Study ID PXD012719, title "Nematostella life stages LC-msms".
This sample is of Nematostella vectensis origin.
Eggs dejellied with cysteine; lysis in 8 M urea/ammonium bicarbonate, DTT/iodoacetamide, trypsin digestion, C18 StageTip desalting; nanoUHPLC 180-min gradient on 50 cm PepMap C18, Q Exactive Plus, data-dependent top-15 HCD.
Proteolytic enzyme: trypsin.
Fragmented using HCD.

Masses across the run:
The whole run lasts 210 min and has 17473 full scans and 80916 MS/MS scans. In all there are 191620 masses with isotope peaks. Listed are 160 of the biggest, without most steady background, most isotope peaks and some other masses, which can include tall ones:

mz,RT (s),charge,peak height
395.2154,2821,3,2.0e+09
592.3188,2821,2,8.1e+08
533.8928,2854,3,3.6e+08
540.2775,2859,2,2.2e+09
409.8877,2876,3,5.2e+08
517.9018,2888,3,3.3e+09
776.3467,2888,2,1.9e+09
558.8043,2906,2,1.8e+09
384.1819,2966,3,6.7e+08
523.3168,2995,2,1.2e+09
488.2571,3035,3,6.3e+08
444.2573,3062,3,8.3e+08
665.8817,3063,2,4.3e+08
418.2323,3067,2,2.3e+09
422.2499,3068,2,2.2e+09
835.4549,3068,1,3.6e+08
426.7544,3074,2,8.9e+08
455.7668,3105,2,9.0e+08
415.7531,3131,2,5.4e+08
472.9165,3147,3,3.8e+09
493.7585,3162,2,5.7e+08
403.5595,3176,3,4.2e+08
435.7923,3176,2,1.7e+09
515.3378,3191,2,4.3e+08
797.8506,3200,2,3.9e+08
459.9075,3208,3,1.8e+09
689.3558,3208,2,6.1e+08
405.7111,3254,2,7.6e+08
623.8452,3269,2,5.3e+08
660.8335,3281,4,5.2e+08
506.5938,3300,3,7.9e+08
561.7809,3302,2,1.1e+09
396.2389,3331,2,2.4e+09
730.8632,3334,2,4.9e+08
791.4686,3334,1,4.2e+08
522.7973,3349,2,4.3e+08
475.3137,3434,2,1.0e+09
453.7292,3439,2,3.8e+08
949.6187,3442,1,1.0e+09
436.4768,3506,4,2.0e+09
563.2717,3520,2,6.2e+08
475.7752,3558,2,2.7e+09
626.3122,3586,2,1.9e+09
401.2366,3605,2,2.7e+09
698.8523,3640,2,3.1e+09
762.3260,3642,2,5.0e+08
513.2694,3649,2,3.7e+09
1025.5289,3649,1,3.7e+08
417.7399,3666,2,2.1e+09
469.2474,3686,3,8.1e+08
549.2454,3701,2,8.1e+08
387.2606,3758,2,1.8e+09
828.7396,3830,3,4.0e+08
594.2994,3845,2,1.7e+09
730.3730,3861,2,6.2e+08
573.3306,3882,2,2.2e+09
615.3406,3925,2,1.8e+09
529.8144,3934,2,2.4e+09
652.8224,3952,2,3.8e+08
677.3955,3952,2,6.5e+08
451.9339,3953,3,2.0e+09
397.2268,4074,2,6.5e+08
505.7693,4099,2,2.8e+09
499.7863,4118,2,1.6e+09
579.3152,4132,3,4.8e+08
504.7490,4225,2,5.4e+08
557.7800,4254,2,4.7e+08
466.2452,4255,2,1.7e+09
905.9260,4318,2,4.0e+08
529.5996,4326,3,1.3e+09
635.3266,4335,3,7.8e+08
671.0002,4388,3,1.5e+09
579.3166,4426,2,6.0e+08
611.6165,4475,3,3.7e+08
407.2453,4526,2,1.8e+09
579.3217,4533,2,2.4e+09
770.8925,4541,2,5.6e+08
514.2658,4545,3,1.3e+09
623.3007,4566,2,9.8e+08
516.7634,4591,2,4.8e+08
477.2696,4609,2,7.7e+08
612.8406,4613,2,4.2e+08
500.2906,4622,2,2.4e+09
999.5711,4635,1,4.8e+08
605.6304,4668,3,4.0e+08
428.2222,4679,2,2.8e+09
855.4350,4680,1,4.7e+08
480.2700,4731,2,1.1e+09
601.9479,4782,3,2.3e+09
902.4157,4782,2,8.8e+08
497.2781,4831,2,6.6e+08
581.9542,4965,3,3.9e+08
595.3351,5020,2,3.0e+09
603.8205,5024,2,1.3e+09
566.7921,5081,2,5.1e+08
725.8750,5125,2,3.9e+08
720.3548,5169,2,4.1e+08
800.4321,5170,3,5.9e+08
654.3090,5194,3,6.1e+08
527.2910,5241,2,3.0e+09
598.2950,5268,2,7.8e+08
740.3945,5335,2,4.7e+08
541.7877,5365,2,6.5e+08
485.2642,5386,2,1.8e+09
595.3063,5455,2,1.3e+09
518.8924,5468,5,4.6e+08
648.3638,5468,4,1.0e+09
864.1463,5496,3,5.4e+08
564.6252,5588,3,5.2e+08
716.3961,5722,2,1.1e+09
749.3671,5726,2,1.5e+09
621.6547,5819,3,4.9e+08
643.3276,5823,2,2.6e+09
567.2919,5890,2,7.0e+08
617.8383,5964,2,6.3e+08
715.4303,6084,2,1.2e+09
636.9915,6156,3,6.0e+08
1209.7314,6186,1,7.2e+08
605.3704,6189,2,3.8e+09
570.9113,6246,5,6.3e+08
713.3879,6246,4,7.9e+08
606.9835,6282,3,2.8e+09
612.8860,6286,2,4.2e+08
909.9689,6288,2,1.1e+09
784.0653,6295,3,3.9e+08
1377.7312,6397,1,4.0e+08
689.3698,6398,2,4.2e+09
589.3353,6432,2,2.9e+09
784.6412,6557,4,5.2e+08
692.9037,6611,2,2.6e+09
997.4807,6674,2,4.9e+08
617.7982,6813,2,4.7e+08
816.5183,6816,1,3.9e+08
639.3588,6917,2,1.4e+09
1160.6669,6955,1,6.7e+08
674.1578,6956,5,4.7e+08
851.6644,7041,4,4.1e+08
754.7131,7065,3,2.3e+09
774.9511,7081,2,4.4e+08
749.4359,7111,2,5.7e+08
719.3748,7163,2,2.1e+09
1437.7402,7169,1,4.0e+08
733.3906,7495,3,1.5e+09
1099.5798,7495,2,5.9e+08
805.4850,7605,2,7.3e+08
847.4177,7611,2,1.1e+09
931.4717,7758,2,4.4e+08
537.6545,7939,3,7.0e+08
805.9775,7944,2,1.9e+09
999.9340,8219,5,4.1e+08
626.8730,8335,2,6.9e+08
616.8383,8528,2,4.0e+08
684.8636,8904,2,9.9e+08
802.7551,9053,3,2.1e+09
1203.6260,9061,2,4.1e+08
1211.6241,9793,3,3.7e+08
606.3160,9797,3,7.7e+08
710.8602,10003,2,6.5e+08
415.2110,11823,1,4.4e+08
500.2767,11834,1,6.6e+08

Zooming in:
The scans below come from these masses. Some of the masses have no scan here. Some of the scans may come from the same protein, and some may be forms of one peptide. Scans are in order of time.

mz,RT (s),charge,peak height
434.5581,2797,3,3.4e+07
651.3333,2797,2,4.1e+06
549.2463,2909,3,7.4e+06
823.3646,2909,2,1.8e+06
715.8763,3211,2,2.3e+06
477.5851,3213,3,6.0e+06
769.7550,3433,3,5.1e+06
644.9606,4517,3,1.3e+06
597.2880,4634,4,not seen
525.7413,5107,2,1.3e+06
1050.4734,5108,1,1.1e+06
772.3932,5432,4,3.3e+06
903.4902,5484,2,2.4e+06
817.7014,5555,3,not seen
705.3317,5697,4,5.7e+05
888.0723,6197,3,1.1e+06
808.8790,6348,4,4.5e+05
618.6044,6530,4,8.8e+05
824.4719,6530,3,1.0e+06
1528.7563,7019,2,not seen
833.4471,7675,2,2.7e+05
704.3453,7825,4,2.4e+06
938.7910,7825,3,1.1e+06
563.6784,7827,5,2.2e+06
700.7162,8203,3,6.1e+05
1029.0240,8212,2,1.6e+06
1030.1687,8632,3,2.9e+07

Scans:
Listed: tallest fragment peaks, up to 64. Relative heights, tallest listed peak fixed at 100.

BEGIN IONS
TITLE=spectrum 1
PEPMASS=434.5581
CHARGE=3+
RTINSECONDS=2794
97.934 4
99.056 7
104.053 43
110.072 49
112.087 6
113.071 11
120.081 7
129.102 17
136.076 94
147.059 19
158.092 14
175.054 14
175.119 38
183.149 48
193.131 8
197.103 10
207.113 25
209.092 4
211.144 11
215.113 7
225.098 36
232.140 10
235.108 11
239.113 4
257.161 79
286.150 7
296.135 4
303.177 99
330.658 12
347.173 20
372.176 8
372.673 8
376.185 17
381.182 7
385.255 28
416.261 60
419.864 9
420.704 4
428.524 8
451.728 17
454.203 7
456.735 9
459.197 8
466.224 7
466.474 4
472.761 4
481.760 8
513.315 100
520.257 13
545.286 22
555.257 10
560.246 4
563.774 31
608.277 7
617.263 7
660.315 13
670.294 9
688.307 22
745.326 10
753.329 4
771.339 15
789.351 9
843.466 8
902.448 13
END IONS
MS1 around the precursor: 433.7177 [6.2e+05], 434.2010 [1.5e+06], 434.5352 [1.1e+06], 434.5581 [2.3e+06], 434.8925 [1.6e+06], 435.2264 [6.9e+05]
Best match: YASHTGATPIAGR [confident, 99%]
Protein: Small ribosomal subunit protein uS2 (v1g198553, A7RKS5)
Interpreted peaks: immonium H = 110.072, immonium R-NH3 = 112.087, immonium Y = 136.076, y_1-NH3 = 158.092, y_1 = 175.119, internal-PI-CO = 183.149, internal-SH-CO = 197.103, a_2 = 207.113, internal-PI = 211.144, y_2-NH3 = 215.113, internal-SH = 225.098, y_2 = 232.140, b_2 = 235.108, internal-HT = 239.113, y_5^2 = 257.161, y_3-NH3 = 286.150, internal-ASH = 296.135, y_3 = 303.177, y_4 = 416.261, b_4 = 459.197, y_10-H2O^2 = 481.760, y_5 = 513.315, b_5 = 560.246, b_6 = 617.263, b_7-H2O = 670.294, b_7 = 688.307, b_8-H2O = 771.339, b_8 = 789.351, y_9 = 843.466

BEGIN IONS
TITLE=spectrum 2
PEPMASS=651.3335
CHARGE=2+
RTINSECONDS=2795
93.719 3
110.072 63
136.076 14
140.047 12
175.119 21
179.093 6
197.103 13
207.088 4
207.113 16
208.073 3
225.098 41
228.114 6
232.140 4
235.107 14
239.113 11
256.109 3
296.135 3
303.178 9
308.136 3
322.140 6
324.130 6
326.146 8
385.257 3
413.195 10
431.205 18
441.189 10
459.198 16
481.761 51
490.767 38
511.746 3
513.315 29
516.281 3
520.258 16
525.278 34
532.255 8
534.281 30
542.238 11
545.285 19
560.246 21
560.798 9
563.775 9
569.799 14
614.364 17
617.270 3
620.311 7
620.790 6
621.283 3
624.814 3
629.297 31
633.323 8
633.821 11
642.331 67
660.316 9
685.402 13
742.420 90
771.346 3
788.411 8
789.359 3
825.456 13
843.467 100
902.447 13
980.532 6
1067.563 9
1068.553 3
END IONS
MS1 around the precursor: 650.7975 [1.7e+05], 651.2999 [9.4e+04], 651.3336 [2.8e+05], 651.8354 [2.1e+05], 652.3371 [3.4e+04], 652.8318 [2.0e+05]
Same neutral mass as scan 1, at another charge and at about the same time. Recurring here: that scan's b_5, b_6, b_8, y_1, y_2, y_3, y_5 and y_9.
Best match: YASHTGATPIAGR [confident, 99%]
Protein: Small ribosomal subunit protein uS2 (v1g198553, A7RKS5)
Interpreted peaks: immonium H = 110.072, immonium Y = 136.076, y_1 = 175.119, internal-SH-CO = 197.103, internal-SH-H2O = 207.088, a_2 = 207.113, internal-SH = 225.098, y_2 = 232.140, b_2 = 235.107, internal-HT = 239.113, internal-ASH = 296.135, y_3 = 303.178, internal-SHT-H2O = 308.136, b_3 = 322.140, internal-SHT = 326.146, a_4 = 431.205, b_4-H2O = 441.189, b_4 = 459.198, y_10-H2O^2 = 481.761, y_10^2 = 490.767, y_5 = 513.315, y_11-H2O^2 = 525.278, a_5 = 532.255, y_11^2 = 534.281, b_5-H2O = 542.238, b_5 = 560.246, y_12-H2O^2 = 560.798, y_12^2 = 569.799, y_6 = 614.364, b_6 = 617.270, p-H2O^2 = 642.331, y_7 = 685.402, y_8 = 742.420, b_8-H2O = 771.346, b_8 = 789.359, y_9-H2O = 825.456, y_9 = 843.467, y_10 = 980.532, y_11 = 1067.563

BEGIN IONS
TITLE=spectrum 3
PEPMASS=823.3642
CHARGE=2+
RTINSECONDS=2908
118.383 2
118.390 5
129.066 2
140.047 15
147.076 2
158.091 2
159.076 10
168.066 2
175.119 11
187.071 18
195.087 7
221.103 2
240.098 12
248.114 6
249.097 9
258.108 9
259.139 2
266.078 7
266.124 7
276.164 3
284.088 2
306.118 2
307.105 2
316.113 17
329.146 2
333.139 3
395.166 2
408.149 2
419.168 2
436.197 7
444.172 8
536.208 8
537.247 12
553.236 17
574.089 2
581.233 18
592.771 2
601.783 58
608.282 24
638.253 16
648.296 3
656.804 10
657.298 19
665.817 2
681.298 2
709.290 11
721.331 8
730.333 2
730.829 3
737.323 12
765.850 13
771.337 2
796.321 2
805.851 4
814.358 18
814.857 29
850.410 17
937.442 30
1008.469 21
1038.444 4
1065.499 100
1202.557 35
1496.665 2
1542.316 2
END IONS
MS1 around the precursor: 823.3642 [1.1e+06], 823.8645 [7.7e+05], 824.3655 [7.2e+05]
Best match: DAEQHGASLEATC(+57.02)TR [confident, 99%]
Protein: Uncharacterized protein (NEMVEDRAFT_v1g243534, A7S8C3)
Interpreted peaks: internal-GA = 129.066, y_1-NH3 = 158.091, a_2 = 159.076, y_1 = 175.119, b_2 = 187.071, internal-HG = 195.087, internal-EQ-H2O = 240.098, internal-EQ = 258.108, y_2-NH3 = 259.139, internal-QH = 266.124, y_2 = 276.164, b_3 = 316.113, internal-AEQ = 329.146, internal-EQH = 395.166, y_3-NH3 = 419.168, y_3 = 436.197, b_4 = 444.172, y_4 = 537.247, a_5 = 553.236, b_5 = 581.233, y_11^2 = 601.783, y_5 = 608.282, b_6 = 638.253, y_12-H2O^2 = 656.804, y_12-NH3^2 = 657.298, y_12^2 = 665.817, a_7 = 681.298, b_7 = 709.290, y_13-H2O^2 = 721.331, y_13^2 = 730.333, y_13^2 isotope = 730.829, y_6 = 737.323, y_14^2 = 765.850, b_8 = 796.321, p-H2O^2 = 814.358, p-NH3^2 = 814.857, y_7 = 850.410, y_8 = 937.442, y_9 = 1008.469, b_10 = 1038.444, y_10 = 1065.499, y_11 = 1202.557

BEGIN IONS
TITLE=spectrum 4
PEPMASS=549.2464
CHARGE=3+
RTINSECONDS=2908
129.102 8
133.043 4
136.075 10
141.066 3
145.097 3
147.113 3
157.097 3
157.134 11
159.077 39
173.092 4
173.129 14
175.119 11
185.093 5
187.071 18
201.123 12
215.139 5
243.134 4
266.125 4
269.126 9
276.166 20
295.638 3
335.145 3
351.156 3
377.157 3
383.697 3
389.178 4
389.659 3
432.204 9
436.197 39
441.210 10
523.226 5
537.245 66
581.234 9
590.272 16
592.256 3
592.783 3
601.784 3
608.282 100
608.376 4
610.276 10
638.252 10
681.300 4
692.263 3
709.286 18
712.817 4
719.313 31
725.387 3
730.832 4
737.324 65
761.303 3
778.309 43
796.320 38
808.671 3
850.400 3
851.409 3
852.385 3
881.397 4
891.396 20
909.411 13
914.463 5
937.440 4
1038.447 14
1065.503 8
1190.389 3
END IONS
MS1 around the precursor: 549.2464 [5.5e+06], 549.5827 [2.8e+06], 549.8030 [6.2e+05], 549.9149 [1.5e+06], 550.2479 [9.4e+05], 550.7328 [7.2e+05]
The same neutral mass as scan 3, in a different charge state and at about the same time. Shared peaks include that scan's y_3, y_4, y_5, y_6, y_7, y_8, y_10 and y_11^2.
Best match: DAEQHGASLEATC(+57.02)TR [confident, 99%]
Protein: Uncharacterized protein (NEMVEDRAFT_v1g243534, A7S8C3)
Interpreted peaks: immonium C(cam) = 133.043, internal-AT-CO = 145.097, a_2 = 159.077, internal-AT = 173.092, internal-SL-CO = 173.129, y_1 = 175.119, b_2 = 187.071, internal-SL = 201.123, internal-LE-CO = 215.139, internal-LE = 243.134, internal-QH = 266.125, y_4^2 = 269.126, y_2 = 276.166, y_5-H2O^2 = 295.638, b_8-H2O^2 = 389.659, y_3 = 436.197, y_4 = 537.245, b_5 = 581.234, y_5-H2O = 590.272, y_11-H2O^2 = 592.783, y_11^2 = 601.784, y_5 = 608.282, b_6 = 638.252, b_7-NH3 = 692.263, b_7 = 709.286, y_6-H2O = 719.313, y_6 = 737.324, b_8-H2O = 778.309, b_8 = 796.320, y_7 = 850.400, b_9-H2O = 891.396, b_9 = 909.411, y_8 = 937.440, b_10 = 1038.447, y_10 = 1065.503

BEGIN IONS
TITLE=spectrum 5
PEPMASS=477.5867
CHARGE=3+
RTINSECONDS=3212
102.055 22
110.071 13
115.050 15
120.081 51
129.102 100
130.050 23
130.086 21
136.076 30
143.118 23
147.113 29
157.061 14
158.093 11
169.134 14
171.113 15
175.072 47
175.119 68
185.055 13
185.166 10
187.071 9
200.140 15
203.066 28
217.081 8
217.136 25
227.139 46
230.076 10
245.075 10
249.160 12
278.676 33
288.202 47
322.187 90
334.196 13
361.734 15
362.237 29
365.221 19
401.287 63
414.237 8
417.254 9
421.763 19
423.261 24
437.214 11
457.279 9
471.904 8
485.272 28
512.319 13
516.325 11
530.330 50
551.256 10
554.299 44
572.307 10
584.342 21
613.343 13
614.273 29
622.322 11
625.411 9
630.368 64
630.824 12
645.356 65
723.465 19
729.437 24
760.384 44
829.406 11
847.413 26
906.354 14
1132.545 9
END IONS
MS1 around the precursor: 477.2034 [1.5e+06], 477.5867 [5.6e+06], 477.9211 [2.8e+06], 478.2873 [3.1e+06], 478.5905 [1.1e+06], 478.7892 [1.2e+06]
Best match: VAKGEVSDDELLR [confident, 99%]
Protein: Uncharacterized protein (NEMVEDRAFT_v1g243534, A7S8C3)
Interpreted peaks: immonium E = 102.055, a_2 = 143.118, y_1-NH3 = 158.093, b_2 = 171.113, y_1 = 175.119, y_2 = 288.202, y_3 = 401.287, internal-KGEV = 414.237, a_5 = 457.279, b_5 = 485.272, y_4-H2O = 512.319, y_4 = 530.330, b_6 = 584.342, y_11^2 = 630.824, y_5 = 645.356, y_6 = 760.384, y_7-H2O = 829.406, y_7 = 847.413, y_10 = 1132.545

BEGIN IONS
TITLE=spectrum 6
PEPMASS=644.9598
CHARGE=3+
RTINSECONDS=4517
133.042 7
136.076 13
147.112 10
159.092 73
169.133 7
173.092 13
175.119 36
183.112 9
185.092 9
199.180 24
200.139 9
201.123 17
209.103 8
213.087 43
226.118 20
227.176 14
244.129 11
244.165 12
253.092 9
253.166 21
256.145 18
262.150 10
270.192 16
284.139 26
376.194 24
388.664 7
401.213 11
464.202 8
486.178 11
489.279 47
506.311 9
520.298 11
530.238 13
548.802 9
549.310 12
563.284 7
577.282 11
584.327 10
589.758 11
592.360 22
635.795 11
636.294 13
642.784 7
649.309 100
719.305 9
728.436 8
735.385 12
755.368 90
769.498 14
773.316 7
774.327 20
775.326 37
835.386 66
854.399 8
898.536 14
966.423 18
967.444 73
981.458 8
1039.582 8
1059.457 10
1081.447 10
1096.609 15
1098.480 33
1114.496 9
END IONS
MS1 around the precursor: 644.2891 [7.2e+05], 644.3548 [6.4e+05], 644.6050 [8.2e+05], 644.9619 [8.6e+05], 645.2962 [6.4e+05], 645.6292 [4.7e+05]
Best match: LRPSEGDPDMWC(+57.02)LNSR [confident, 99%]
Protein: Uncharacterized protein (NEMVEDRAFT_v1g241091, A7RW23)
Interpreted peaks: immonium C(cam) = 133.042, immonium W = 159.092, y_1 = 175.119, internal-PS = 185.092, internal-DP = 213.087, b_2-NH3 = 253.166, y_2 = 262.150, b_2 = 270.192, y_3 = 376.194, y_4 = 489.279, y_9^2 = 589.758, b_11^2 = 642.784, y_5 = 649.309, b_7 = 755.368, y_6 = 835.386, y_7 = 966.423, b_9 = 967.444, y_8 = 1081.447, b_10 = 1098.480

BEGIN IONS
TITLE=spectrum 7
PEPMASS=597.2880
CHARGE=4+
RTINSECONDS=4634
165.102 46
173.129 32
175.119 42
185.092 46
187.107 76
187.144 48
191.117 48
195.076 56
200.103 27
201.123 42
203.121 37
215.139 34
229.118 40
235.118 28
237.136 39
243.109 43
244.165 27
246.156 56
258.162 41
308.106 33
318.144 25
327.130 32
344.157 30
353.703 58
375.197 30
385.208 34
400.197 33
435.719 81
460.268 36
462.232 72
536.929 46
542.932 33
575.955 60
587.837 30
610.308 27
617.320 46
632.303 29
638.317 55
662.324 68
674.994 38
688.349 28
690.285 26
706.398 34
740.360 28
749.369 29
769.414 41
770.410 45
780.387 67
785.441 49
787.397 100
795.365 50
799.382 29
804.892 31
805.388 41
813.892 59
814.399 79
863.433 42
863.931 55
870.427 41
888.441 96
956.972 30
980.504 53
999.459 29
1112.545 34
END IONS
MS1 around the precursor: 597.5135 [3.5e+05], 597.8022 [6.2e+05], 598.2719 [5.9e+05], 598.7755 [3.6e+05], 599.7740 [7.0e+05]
Best match: ETGGQWVEEQKLEAHSDWVR via the M+2 peak [confident, 98%]
Protein: Protein SEC13 homolog (NEMVEDRAFT_v1g243846, A7S9W6)
Interpreted peaks: y_1 = 175.119, internal-GGQ = 243.109, b_4-H2O = 327.130, internal-TGGQ = 344.157, y_6^2 = 400.197, y_7^2 = 435.719, y_3 = 460.268, y_13^3 = 542.932, y_14^3 = 575.955, y_5 = 662.324, y_12-H2O^2 = 740.360, y_12^2 = 749.369, y_6 = 799.382, y_13-H2O^2 = 804.892, y_13-NH3^2 = 805.388, y_13^2 = 813.892, y_13^2 isotope = 814.399, y_14^2 = 863.433, y_14^2 isotope = 863.931, y_7 = 870.427, y_8 = 999.459, y_9 = 1112.545

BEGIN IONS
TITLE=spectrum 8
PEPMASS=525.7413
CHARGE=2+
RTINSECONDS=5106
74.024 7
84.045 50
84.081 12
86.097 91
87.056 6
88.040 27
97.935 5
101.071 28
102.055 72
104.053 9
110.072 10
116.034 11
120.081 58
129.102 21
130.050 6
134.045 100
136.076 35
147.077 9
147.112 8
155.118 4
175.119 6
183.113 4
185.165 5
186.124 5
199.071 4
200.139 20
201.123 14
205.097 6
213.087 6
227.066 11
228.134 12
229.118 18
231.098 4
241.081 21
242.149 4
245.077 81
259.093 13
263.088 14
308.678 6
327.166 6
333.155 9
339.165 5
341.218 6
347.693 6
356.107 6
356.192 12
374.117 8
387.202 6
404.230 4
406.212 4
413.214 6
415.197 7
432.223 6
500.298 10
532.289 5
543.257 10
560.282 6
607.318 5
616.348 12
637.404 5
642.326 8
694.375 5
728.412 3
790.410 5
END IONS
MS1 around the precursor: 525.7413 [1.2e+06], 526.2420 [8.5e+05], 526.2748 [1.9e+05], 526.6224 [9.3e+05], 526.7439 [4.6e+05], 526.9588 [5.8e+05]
Best match: NLQGFVEED [confident, 99%]
Protein: Complement component 1 Q subcomponent-binding protein, mitochondrial (NEMVEDRAFT_v1g236681, A7RVJ1)
Interpreted peaks: immonium E-H2O = 84.045, immonium L/I = 86.097, a_1 = 87.056, immonium D = 88.040, immonium Q = 101.071, immonium E = 102.055, y_1-H2O = 116.034, immonium F = 120.081, y_1 = 134.045, a_2 = 200.139, internal-VE-CO = 201.123, internal-GF = 205.097, b_2 = 228.134, internal-VE = 229.118, internal-EE-CO = 231.098, internal-EE-H2O = 241.081, internal-LQ = 242.149, y_2-H2O = 245.077, internal-EE = 259.093, y_2 = 263.088, internal-QGF = 333.155, b_3-NH3 = 339.165, b_3 = 356.192, y_3-H2O = 374.117, b_4 = 413.214, internal-QGFV = 432.223, a_5 = 532.289, b_5-NH3 = 543.257, b_5 = 560.282, b_6-NH3 = 642.326

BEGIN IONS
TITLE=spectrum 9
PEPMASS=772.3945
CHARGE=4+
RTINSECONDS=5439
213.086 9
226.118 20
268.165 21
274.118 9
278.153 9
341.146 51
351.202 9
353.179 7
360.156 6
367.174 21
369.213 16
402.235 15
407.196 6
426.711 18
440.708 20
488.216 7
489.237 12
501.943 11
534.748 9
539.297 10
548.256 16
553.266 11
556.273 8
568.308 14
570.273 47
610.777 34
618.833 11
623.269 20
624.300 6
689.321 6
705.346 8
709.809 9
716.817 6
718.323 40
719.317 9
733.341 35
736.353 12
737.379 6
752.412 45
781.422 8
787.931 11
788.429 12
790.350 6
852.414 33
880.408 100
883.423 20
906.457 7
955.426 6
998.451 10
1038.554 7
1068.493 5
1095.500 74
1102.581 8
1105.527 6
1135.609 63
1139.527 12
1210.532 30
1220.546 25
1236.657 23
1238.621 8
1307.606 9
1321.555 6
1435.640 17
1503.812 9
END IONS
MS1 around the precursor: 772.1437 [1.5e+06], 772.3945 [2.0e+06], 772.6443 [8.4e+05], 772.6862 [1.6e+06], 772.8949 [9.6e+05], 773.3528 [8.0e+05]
Best match: ISNAHTIGC(+57.02)NAVSWAPAVTPGSILEHPASK via the M+1 peak [fairly confident, 90%]
Protein: Protein SEC13 homolog (NEMVEDRAFT_v1g243846, A7S9W6)
Interpreted peaks: internal-PAV = 268.165, internal-PAVT = 369.213, y_4 = 402.235, y_15^3 = 501.943, b_10^2 = 534.748, y_5 = 539.297, y_11^2 = 568.308, y_12^2 = 618.833, y_15^2 = 752.412, y_7 = 781.422, y_16^2 = 787.931, y_16^2 isotope = 788.429, y_10 = 1038.554, b_10 = 1068.493, y_11 = 1135.609, b_11 = 1139.527, y_12 = 1236.657, b_13-H2O = 1307.606, y_15 = 1503.812

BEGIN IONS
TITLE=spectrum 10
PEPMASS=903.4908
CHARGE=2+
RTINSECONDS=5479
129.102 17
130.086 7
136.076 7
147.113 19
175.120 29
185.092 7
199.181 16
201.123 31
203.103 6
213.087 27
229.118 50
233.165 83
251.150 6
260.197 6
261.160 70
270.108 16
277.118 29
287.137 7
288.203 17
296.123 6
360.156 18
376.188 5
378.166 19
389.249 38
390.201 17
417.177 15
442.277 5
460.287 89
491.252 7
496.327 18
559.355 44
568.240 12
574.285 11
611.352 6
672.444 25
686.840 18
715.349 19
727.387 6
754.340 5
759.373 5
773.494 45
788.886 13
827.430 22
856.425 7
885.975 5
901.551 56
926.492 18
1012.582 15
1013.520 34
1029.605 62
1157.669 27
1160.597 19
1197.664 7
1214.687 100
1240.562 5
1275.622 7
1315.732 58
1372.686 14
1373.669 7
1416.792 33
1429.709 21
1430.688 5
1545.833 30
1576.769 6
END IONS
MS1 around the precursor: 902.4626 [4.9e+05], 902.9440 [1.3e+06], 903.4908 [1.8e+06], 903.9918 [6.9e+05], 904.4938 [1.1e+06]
Best match: IFETTGQQQTLVATLR [confident, 99%]
Protein: Protein SEC13 homolog (NEMVEDRAFT_v1g243846, A7S9W6)
Interpreted peaks: y_1 = 175.120, internal-TT-H2O = 185.092, internal-TT = 203.103, a_2 = 233.165, b_2 = 261.160, internal-FE = 277.118, internal-TGQ = 287.137, y_2 = 288.203, internal-FET-H2O = 360.156, internal-FET = 378.166, y_3 = 389.249, b_3 = 390.201, y_4-H2O = 442.277, y_4 = 460.287, b_4 = 491.252, y_5 = 559.355, b_5-H2O = 574.285, y_6 = 672.444, b_7-H2O = 759.373, y_7 = 773.494, y_8 = 901.551, y_9-NH3 = 1012.582, y_9 = 1029.605, y_10 = 1157.669, y_11-NH3 = 1197.664, y_11 = 1214.687, y_12 = 1315.732, y_13 = 1416.792, y_14 = 1545.833

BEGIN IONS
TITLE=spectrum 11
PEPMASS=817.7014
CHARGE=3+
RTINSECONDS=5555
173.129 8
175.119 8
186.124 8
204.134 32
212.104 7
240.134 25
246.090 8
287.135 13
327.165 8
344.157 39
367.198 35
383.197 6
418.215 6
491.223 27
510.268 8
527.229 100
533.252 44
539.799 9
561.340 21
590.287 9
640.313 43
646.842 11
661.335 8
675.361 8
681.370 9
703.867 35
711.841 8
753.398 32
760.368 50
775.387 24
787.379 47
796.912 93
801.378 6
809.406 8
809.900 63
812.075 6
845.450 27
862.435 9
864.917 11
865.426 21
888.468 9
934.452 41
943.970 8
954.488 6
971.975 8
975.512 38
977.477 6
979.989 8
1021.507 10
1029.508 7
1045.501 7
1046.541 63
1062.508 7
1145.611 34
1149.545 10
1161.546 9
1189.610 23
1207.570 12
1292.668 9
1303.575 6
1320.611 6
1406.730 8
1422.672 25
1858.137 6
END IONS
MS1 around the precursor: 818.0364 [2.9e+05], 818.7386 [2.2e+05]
Best match: GTVSMANNGPNSNGSQFFIC(+57.02)YGK via the M+1 peak [leaning, 80%]; alternatively GTVSMANN(+0.98)GPNSNGSQFFIC(+57.02)YGK [doubtful, 5%]
The 1 Da shift has two readings: isotope or deamidation.
Protein: Peptidyl-prolyl cis-trans isomerase (NEMVEDRAFT_v1g232984, A7SBP4)
Interpreted peaks (best match): y_2-H2O = 186.124, y_2 = 204.134, b_3-H2O = 240.134, b_4-H2O = 327.165, y_3 = 367.198, y_4 = 527.229, y_5 = 640.313, y_6 = 787.379, y_7 = 934.452, y_8 = 1062.508, y_9 = 1149.545, y_11-NH3 = 1303.575, y_11 = 1320.611

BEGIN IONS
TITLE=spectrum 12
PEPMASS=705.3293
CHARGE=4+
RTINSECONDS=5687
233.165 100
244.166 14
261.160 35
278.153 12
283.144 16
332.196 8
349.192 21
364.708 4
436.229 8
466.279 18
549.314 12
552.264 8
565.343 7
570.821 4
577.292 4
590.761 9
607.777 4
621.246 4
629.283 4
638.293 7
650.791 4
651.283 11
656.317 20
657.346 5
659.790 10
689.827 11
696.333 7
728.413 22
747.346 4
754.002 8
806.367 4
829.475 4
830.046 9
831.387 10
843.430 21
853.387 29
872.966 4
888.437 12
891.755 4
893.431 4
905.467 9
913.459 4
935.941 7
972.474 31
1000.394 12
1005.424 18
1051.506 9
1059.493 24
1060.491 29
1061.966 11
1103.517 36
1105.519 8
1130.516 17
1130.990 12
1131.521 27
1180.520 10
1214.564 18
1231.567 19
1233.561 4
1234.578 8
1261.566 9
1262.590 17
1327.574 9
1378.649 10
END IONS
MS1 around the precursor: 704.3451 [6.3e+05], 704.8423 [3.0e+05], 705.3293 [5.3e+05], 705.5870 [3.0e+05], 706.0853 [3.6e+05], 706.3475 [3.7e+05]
Best match: FLAAGVHLGANNC(+57.02)DFQMEDYVYKR [confident, 99%]
Protein: Small ribosomal subunit protein uS2 (v1g198553, A7RKS5)
Interpreted peaks: a_2 = 233.165, b_2 = 261.160, b_3 = 332.196, y_5^2 = 364.708, y_3 = 466.279, y_8^2 = 552.264, y_4 = 565.343, y_9-NH3^2 = 607.777, y_10^2 = 689.827, y_5 = 728.413, y_11^2 = 747.346, y_18^3 = 754.002, y_6 = 843.430, y_22^3 = 853.387, y_7 = 972.474, y_16^2 = 1005.424, y_17^2 = 1061.966, y_8 = 1103.517, y_18^2 = 1130.516, y_9-NH3 = 1214.564, y_9 = 1231.567, y_10 = 1378.649

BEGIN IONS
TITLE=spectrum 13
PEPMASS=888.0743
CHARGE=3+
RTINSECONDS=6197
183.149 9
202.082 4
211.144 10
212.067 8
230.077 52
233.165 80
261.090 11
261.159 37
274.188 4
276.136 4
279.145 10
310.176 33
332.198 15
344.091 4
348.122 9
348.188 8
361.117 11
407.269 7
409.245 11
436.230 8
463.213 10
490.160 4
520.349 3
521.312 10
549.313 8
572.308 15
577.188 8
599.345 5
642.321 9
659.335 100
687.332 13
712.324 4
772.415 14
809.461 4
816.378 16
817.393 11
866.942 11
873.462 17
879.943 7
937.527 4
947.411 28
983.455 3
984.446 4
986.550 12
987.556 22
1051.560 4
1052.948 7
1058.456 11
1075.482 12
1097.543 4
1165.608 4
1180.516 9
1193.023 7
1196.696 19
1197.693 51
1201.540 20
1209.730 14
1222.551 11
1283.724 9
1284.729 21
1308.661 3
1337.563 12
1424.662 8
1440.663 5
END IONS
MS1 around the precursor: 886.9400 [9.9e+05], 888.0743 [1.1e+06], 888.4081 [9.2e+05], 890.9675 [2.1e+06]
Against scan 12, this peptide measures about 156.09 Da lighter. Shared peaks include scan 12's b_2 and b_3. Moved by the same mass: scan 12's y_4 to 409.245 (y_3 here), y_6 to 687.332 (y_5 here), y_7 to 816.378 (y_6 here), y_8 to 947.411 (y_7 here), y_9 to 1075.482 (y_8 here).
Best match: FLAAGVHLGANNC(+57.02)DFQMEDYVYK [confident, 99%]
Protein: Small ribosomal subunit protein uS2 (v1g198553, A7RKS5)
Interpreted peaks: a_2 = 233.165, b_2 = 261.159, y_2 = 310.176, b_3 = 332.198, y_3 = 409.245, y_4 = 572.308, y_5 = 687.332, b_14-NH3^2 = 712.324, b_8 = 809.461, y_6 = 816.378, b_10 = 937.527, y_7 = 947.411, b_11 = 1051.560, y_8-NH3 = 1058.456, y_8 = 1075.482, b_12 = 1165.608, y_21-NH3^2 = 1193.023, y_21^2 = 1201.540, y_9 = 1222.551, y_10 = 1337.563, b_14 = 1440.663

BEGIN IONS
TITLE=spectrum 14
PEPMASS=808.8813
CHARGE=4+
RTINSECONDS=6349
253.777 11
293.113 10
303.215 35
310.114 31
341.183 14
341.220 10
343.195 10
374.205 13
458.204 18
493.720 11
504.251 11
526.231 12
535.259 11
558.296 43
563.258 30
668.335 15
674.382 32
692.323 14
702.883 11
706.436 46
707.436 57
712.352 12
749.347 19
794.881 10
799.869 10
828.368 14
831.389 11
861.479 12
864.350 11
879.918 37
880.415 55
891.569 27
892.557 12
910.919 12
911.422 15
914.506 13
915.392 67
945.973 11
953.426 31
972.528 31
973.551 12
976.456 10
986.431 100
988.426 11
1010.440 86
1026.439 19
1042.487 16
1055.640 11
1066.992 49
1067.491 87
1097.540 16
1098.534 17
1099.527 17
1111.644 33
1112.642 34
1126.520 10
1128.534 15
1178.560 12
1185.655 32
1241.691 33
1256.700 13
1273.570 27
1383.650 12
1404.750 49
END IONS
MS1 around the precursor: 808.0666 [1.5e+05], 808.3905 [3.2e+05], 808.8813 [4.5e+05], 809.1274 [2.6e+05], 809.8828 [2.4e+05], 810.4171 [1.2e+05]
Best match: GHDGPVWQVSWSHPMFGNLLASC(+57.02)SYDRK via the M+1 peak [confident, 99%]
Protein: Protein SEC13 homolog (NEMVEDRAFT_v1g243846, A7S9W6)
Interpreted peaks: y_2 = 303.215, b_3 = 310.114, internal-NLL = 341.220, y_7^2 = 458.204, y_8^2 = 493.720, a_6 = 535.259, b_6 = 563.258, y_5 = 668.335, b_7 = 749.347, y_6 = 828.368, y_14^2 = 831.389, y_15^2 = 879.918, y_15^2 isotope = 880.415, y_7 = 915.392, b_17^2 = 953.426, b_9 = 976.456, y_8 = 986.431, b_18^2 = 1010.440, b_19^2 = 1066.992, b_19^2 isotope = 1067.491, y_9 = 1099.527, y_19^2 = 1128.534, b_23-H2O^2 = 1273.570, y_12 = 1383.650

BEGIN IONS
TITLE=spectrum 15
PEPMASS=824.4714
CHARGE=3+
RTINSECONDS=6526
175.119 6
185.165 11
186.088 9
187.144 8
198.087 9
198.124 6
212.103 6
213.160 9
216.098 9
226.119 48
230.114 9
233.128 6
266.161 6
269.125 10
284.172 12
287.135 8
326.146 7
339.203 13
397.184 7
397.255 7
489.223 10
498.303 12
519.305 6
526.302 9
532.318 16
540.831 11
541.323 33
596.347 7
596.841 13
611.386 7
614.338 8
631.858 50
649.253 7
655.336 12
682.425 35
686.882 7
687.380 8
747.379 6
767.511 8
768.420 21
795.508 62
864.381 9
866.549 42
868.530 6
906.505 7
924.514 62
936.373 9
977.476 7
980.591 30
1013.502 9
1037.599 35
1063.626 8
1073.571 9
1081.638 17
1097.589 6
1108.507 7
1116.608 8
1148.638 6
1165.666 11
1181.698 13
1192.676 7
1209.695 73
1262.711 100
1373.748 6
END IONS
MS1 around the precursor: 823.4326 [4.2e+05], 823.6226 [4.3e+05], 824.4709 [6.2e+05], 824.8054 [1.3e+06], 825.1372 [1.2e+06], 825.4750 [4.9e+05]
Best match: IRLDLAIANTQPQIGVLEELHK [confident, 99%]
Protein: Uncharacterized protein (NEMVEDRAFT_v1g243534, A7S8C3)
Interpreted peaks: internal-VL-CO = 185.165, internal-AN = 186.088, internal-NT-H2O = 198.087, internal-QP-CO = 198.124, internal-TQ-H2O = 212.103, internal-VL = 213.160, internal-NT = 216.098, internal-QP = 226.119, internal-TQ = 230.114, y_2-H2O = 266.161, internal-ANT-H2O = 269.125, y_2 = 284.172, internal-ANT = 287.135, internal-PQI = 339.203, y_3 = 397.255, b_4 = 498.303, y_9^2 = 519.305, y_4 = 526.302, b_10-H2O^2 = 532.318, b_10^2 = 541.323, b_11-H2O^2 = 596.347, b_11-NH3^2 = 596.841, b_5 = 611.386, y_11^2 = 631.858, y_5 = 655.336, b_6 = 682.425, y_12-H2O^2 = 686.882, y_12-NH3^2 = 687.380, a_7 = 767.511, y_6 = 768.420, b_7 = 795.508, b_8 = 866.549, y_8-H2O = 906.505, y_8 = 924.514, b_9 = 980.591, y_9 = 1037.599, b_10-H2O = 1063.626, b_10 = 1081.638, y_10-NH3 = 1148.638, y_10 = 1165.666, a_11 = 1181.698, b_11-NH3 = 1192.676, b_11 = 1209.695, y_11 = 1262.711, y_12-NH3 = 1373.748

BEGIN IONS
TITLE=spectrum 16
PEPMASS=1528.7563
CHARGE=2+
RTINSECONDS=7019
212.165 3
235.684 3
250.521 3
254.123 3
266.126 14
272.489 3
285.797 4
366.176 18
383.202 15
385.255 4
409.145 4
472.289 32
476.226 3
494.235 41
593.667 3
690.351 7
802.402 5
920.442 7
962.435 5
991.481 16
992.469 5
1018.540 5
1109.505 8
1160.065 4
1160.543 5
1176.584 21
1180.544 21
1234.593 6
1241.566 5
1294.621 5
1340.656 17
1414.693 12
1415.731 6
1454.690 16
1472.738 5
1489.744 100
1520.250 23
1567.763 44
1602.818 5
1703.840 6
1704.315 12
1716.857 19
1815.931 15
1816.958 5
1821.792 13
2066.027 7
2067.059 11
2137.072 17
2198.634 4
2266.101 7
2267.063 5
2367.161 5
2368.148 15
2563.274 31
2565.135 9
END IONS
Best match: IDHQPVTEASYVNIPVIAFC(+57.02)NTDSPLR [confident, 99%]
Protein: Small ribosomal subunit protein uS2 (v1g198553, A7RKS5)
Interpreted peaks: internal-HQ = 266.126, b_3 = 366.176, y_3 = 385.255, y_4 = 472.289, b_4-H2O = 476.226, b_4 = 494.235, b_6 = 690.351, y_7 = 802.402, b_8 = 920.442, y_8 = 962.435, b_9 = 991.481, y_9 = 1109.505, b_21-NH3^2 = 1176.584, y_10 = 1180.544, b_11 = 1241.566, b_12 = 1340.656, y_25^2 = 1414.693, b_13 = 1454.690, y_13-NH3 = 1472.738, y_13 = 1489.744, p-NH3^2 = 1520.250, b_14 = 1567.763, y_14 = 1602.818, y_15 = 1716.857, y_16 = 1815.931, y_18 = 2066.027, y_19 = 2137.072, y_20 = 2266.101, y_21 = 2367.161, y_23 = 2563.274

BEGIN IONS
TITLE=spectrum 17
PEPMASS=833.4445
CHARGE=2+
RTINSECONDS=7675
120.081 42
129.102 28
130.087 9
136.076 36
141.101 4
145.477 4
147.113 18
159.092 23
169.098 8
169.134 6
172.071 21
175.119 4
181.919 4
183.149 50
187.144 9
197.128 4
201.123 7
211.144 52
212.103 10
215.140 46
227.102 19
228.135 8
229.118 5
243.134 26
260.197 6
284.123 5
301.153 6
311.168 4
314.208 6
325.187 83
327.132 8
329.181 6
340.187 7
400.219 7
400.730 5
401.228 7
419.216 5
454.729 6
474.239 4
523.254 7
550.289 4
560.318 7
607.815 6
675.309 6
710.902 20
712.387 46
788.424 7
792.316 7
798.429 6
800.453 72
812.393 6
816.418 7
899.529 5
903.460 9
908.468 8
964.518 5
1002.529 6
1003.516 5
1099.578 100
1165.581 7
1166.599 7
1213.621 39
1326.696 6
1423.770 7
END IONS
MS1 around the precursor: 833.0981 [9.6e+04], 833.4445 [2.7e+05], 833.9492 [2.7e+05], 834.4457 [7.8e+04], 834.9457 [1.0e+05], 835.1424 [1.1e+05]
Best match: LEPLNPVDLDNWIK [confident, 99%]
Protein: Alpha-N-acetylglucosaminidase (NEMVEDRAFT_v1g89359, A7RQ06)
Interpreted peaks: y_1-H2O = 129.102, y_1-NH3 = 130.087, y_1 = 147.113, immonium W = 159.092, a_2 = 215.140, b_2 = 243.134, y_2 = 260.197, internal-PLN = 325.187, b_3 = 340.187, y_9^2 = 550.289, y_4 = 560.318, y_12^2 = 712.387, y_6 = 788.424, y_7 = 903.460, y_8 = 1002.529, y_9 = 1099.578, y_10 = 1213.621, y_11 = 1326.696, y_12 = 1423.770

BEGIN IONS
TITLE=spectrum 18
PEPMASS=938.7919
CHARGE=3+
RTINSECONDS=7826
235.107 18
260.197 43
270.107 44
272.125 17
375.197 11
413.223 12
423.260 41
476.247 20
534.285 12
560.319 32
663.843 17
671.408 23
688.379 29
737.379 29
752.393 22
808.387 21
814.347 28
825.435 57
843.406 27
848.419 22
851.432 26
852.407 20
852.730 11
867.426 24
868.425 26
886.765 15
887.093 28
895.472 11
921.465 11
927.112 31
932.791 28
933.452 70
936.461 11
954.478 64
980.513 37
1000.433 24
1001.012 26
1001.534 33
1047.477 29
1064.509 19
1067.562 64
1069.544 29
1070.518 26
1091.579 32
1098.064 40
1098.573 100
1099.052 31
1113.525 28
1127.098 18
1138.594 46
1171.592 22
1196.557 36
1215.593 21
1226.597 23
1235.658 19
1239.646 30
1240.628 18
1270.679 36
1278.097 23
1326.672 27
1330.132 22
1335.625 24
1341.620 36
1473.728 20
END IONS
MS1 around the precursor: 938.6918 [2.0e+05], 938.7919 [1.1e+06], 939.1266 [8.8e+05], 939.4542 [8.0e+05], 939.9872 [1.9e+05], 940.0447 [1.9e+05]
Best match: GVDNSFGHWLLDFSTAIEHQHYIK [confident, 99%]
Protein: Complement component 1 Q subcomponent-binding protein, mitochondrial (NEMVEDRAFT_v1g236681, A7RVJ1)
Interpreted peaks: internal-SF = 235.107, y_2 = 260.197, b_3 = 272.125, y_6^2 = 413.223, y_3 = 423.260, y_8^2 = 534.285, y_4 = 560.319, y_11^2 = 663.843, y_5 = 688.379, y_12^2 = 737.379, b_8 = 814.347, y_6 = 825.435, y_21^3 = 848.419, y_14^2 = 851.432, y_22^3 = 886.765, y_22^3 isotope = 887.093, p-H2O^3 = 932.791, y_7-H2O = 936.461, y_7 = 954.478, b_9 = 1000.433, y_16^2 = 1001.012, y_8 = 1067.562, y_17^2 = 1069.544, y_18^2 = 1098.064, y_18^2 isotope = 1098.573, y_9 = 1138.594, y_19^2 = 1171.592, b_21^2 = 1196.557, b_11 = 1226.597, y_10 = 1239.646, b_22^2 = 1278.097, y_11 = 1326.672, b_12 = 1341.620

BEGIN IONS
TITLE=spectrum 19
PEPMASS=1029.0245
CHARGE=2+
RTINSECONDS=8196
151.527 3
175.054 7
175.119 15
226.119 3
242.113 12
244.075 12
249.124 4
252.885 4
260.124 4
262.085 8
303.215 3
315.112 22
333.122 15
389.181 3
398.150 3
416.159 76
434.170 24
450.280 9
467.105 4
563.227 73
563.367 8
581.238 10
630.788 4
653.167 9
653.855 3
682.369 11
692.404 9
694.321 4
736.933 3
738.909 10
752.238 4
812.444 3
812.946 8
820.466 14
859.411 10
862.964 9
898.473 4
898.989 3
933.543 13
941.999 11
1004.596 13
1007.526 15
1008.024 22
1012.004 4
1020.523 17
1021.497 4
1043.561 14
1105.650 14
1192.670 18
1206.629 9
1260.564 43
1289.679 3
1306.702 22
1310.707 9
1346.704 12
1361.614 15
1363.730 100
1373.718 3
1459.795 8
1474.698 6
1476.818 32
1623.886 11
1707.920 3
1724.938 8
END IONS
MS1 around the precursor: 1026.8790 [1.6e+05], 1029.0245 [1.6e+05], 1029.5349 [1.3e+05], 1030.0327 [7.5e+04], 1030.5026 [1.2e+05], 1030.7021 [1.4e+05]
Best match: unassigned

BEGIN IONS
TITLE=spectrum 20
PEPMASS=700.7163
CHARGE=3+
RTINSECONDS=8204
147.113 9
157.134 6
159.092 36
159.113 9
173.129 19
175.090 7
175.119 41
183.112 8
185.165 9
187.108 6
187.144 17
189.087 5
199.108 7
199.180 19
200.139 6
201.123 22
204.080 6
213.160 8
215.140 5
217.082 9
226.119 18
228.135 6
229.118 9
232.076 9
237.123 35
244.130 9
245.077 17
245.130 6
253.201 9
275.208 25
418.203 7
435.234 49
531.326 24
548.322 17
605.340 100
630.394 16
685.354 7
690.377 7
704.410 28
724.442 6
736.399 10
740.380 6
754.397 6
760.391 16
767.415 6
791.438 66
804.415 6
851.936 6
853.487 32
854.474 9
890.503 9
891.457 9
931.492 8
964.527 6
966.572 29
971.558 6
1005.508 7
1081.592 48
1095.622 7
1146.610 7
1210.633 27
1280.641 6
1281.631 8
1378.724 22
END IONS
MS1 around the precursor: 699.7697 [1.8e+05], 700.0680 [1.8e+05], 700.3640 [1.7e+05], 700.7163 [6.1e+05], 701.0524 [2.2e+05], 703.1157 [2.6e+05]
Best match: IPTPFPTVLDEVSVGIPYR [confident, 99%]
Protein: Alpha-N-acetylglucosaminidase (NEMVEDRAFT_v1g89359, A7RQ06)
Interpreted peaks: internal-VS-CO = 159.113, internal-TV-CO = 173.129, y_1 = 175.119, internal-TV-H2O = 183.112, internal-VL-CO = 185.165, internal-VS = 187.108, internal-PT = 199.108, internal-TV = 201.123, internal-VL = 213.160, internal-DE-CO = 217.082, internal-SVG-H2O = 226.119, internal-LD = 229.118, internal-SVG = 244.130, internal-DE = 245.077, internal-PF = 245.130, y_3-NH3 = 418.203, y_3 = 435.234, y_4 = 548.322, y_5 = 605.340, y_6 = 704.410, b_7-H2O = 736.399, y_7 = 791.438, b_8 = 853.487, y_8 = 890.503, b_9 = 966.572, b_10 = 1081.592, b_11 = 1210.633, b_13-H2O = 1378.724

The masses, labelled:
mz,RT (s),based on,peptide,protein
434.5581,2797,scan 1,YASHTGATPIAGR,v1g198553
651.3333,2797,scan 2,YASHTGATPIAGR,v1g198553
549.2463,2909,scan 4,DAEQHGASLEATC(+57.02)TR,Uncharacterized protein (A7S8C3)
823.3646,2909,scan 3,DAEQHGASLEATC(+57.02)TR,Uncharacterized protein (A7S8C3)
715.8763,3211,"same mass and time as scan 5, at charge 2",VAKGEVSDDELLR,Uncharacterized protein (A7S8C3)
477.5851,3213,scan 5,VAKGEVSDDELLR,Uncharacterized protein (A7S8C3)
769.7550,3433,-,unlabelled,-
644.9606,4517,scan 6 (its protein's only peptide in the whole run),LRPSEGDPDMWC(+57.02)LNSR,Uncharacterized protein (A7RW23) (rests on one peptide)
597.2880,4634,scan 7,ETGGQWVEEQKLEAHSDWVR via the M+2 peak,Protein SEC13 homolog (A7S9W6)
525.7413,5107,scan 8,NLQGFVEED,"Complement component 1 Q subcomponent-binding protein, mitochondrial (A7RVJ1)"
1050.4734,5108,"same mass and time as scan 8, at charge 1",NLQGFVEED,"Complement component 1 Q subcomponent-binding protein, mitochondrial (A7RVJ1)"
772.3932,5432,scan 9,ISNAHTIGC(+57.02)NAVSWAPAVTPGSILEHPASK via the M+1 peak,Protein SEC13 homolog (A7S9W6)
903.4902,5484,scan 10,IFETTGQQQTLVATLR,Protein SEC13 homolog (A7S9W6)
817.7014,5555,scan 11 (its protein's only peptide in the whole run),GTVSMANNGPNSNGSQFFIC(+57.02)YGK via the M+1 peak (uncertain),Peptidyl-prolyl cis-trans isomerase (A7SBP4) (rests on one peptide)
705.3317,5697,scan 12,FLAAGVHLGANNC(+57.02)DFQMEDYVYKR,v1g198553
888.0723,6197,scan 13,FLAAGVHLGANNC(+57.02)DFQMEDYVYK,v1g198553
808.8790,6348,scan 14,GHDGPVWQVSWSHPMFGNLLASC(+57.02)SYDRK via the M+1 peak,Protein SEC13 homolog (A7S9W6)
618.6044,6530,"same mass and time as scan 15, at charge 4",IRLDLAIANTQPQIGVLEELHK,Uncharacterized protein (A7S8C3)
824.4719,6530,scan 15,IRLDLAIANTQPQIGVLEELHK,Uncharacterized protein (A7S8C3)
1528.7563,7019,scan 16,IDHQPVTEASYVNIPVIAFC(+57.02)NTDSPLR,v1g198553
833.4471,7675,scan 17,LEPLNPVDLDNWIK,Alpha-N-acetylglucosaminidase (A7RQ06)
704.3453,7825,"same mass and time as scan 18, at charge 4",GVDNSFGHWLLDFSTAIEHQHYIK,"Complement component 1 Q subcomponent-binding protein, mitochondrial (A7RVJ1)"
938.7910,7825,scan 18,GVDNSFGHWLLDFSTAIEHQHYIK,"Complement component 1 Q subcomponent-binding protein, mitochondrial (A7RVJ1)"
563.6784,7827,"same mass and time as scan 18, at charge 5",GVDNSFGHWLLDFSTAIEHQHYIK,"Complement component 1 Q subcomponent-binding protein, mitochondrial (A7RVJ1)"
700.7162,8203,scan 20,IPTPFPTVLDEVSVGIPYR,Alpha-N-acetylglucosaminidase (A7RQ06)
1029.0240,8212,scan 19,unlabelled,-
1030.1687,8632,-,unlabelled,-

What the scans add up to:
- Scans 1, 2, 12, 13 and 16: 4 peptides of Small ribosomal subunit protein uS2 (v1g198553, A7RKS5). These scans cover residues 18-41, 90-102 and 129-155 of its 310 residues.
- Scans 3, 4, 5 and 15: 3 peptides of Uncharacterized protein (NEMVEDRAFT_v1g243534, A7S8C3). These scans cover residues 116-130, 172-193 and 378-390 of its 696 residues.
- Scans 7, 9, 10 and 14: 4 peptides of Protein SEC13 homolog (NEMVEDRAFT_v1g243846, A7S9W6). These scans cover residues 39-82, 145-174 and 196-215 of its 312 residues.
- Scans 8 and 18: 2 peptides of Complement component 1 Q subcomponent-binding protein, mitochondrial (NEMVEDRAFT_v1g236681, A7RVJ1). These scans cover residues 238-261 and 265-273 of its 273 residues.
- Scans 17 and 20: 2 peptides of Alpha-N-acetylglucosaminidase (NEMVEDRAFT_v1g89359, A7RQ06). These scans cover residues 48-66 and 402-415 of its 675 residues.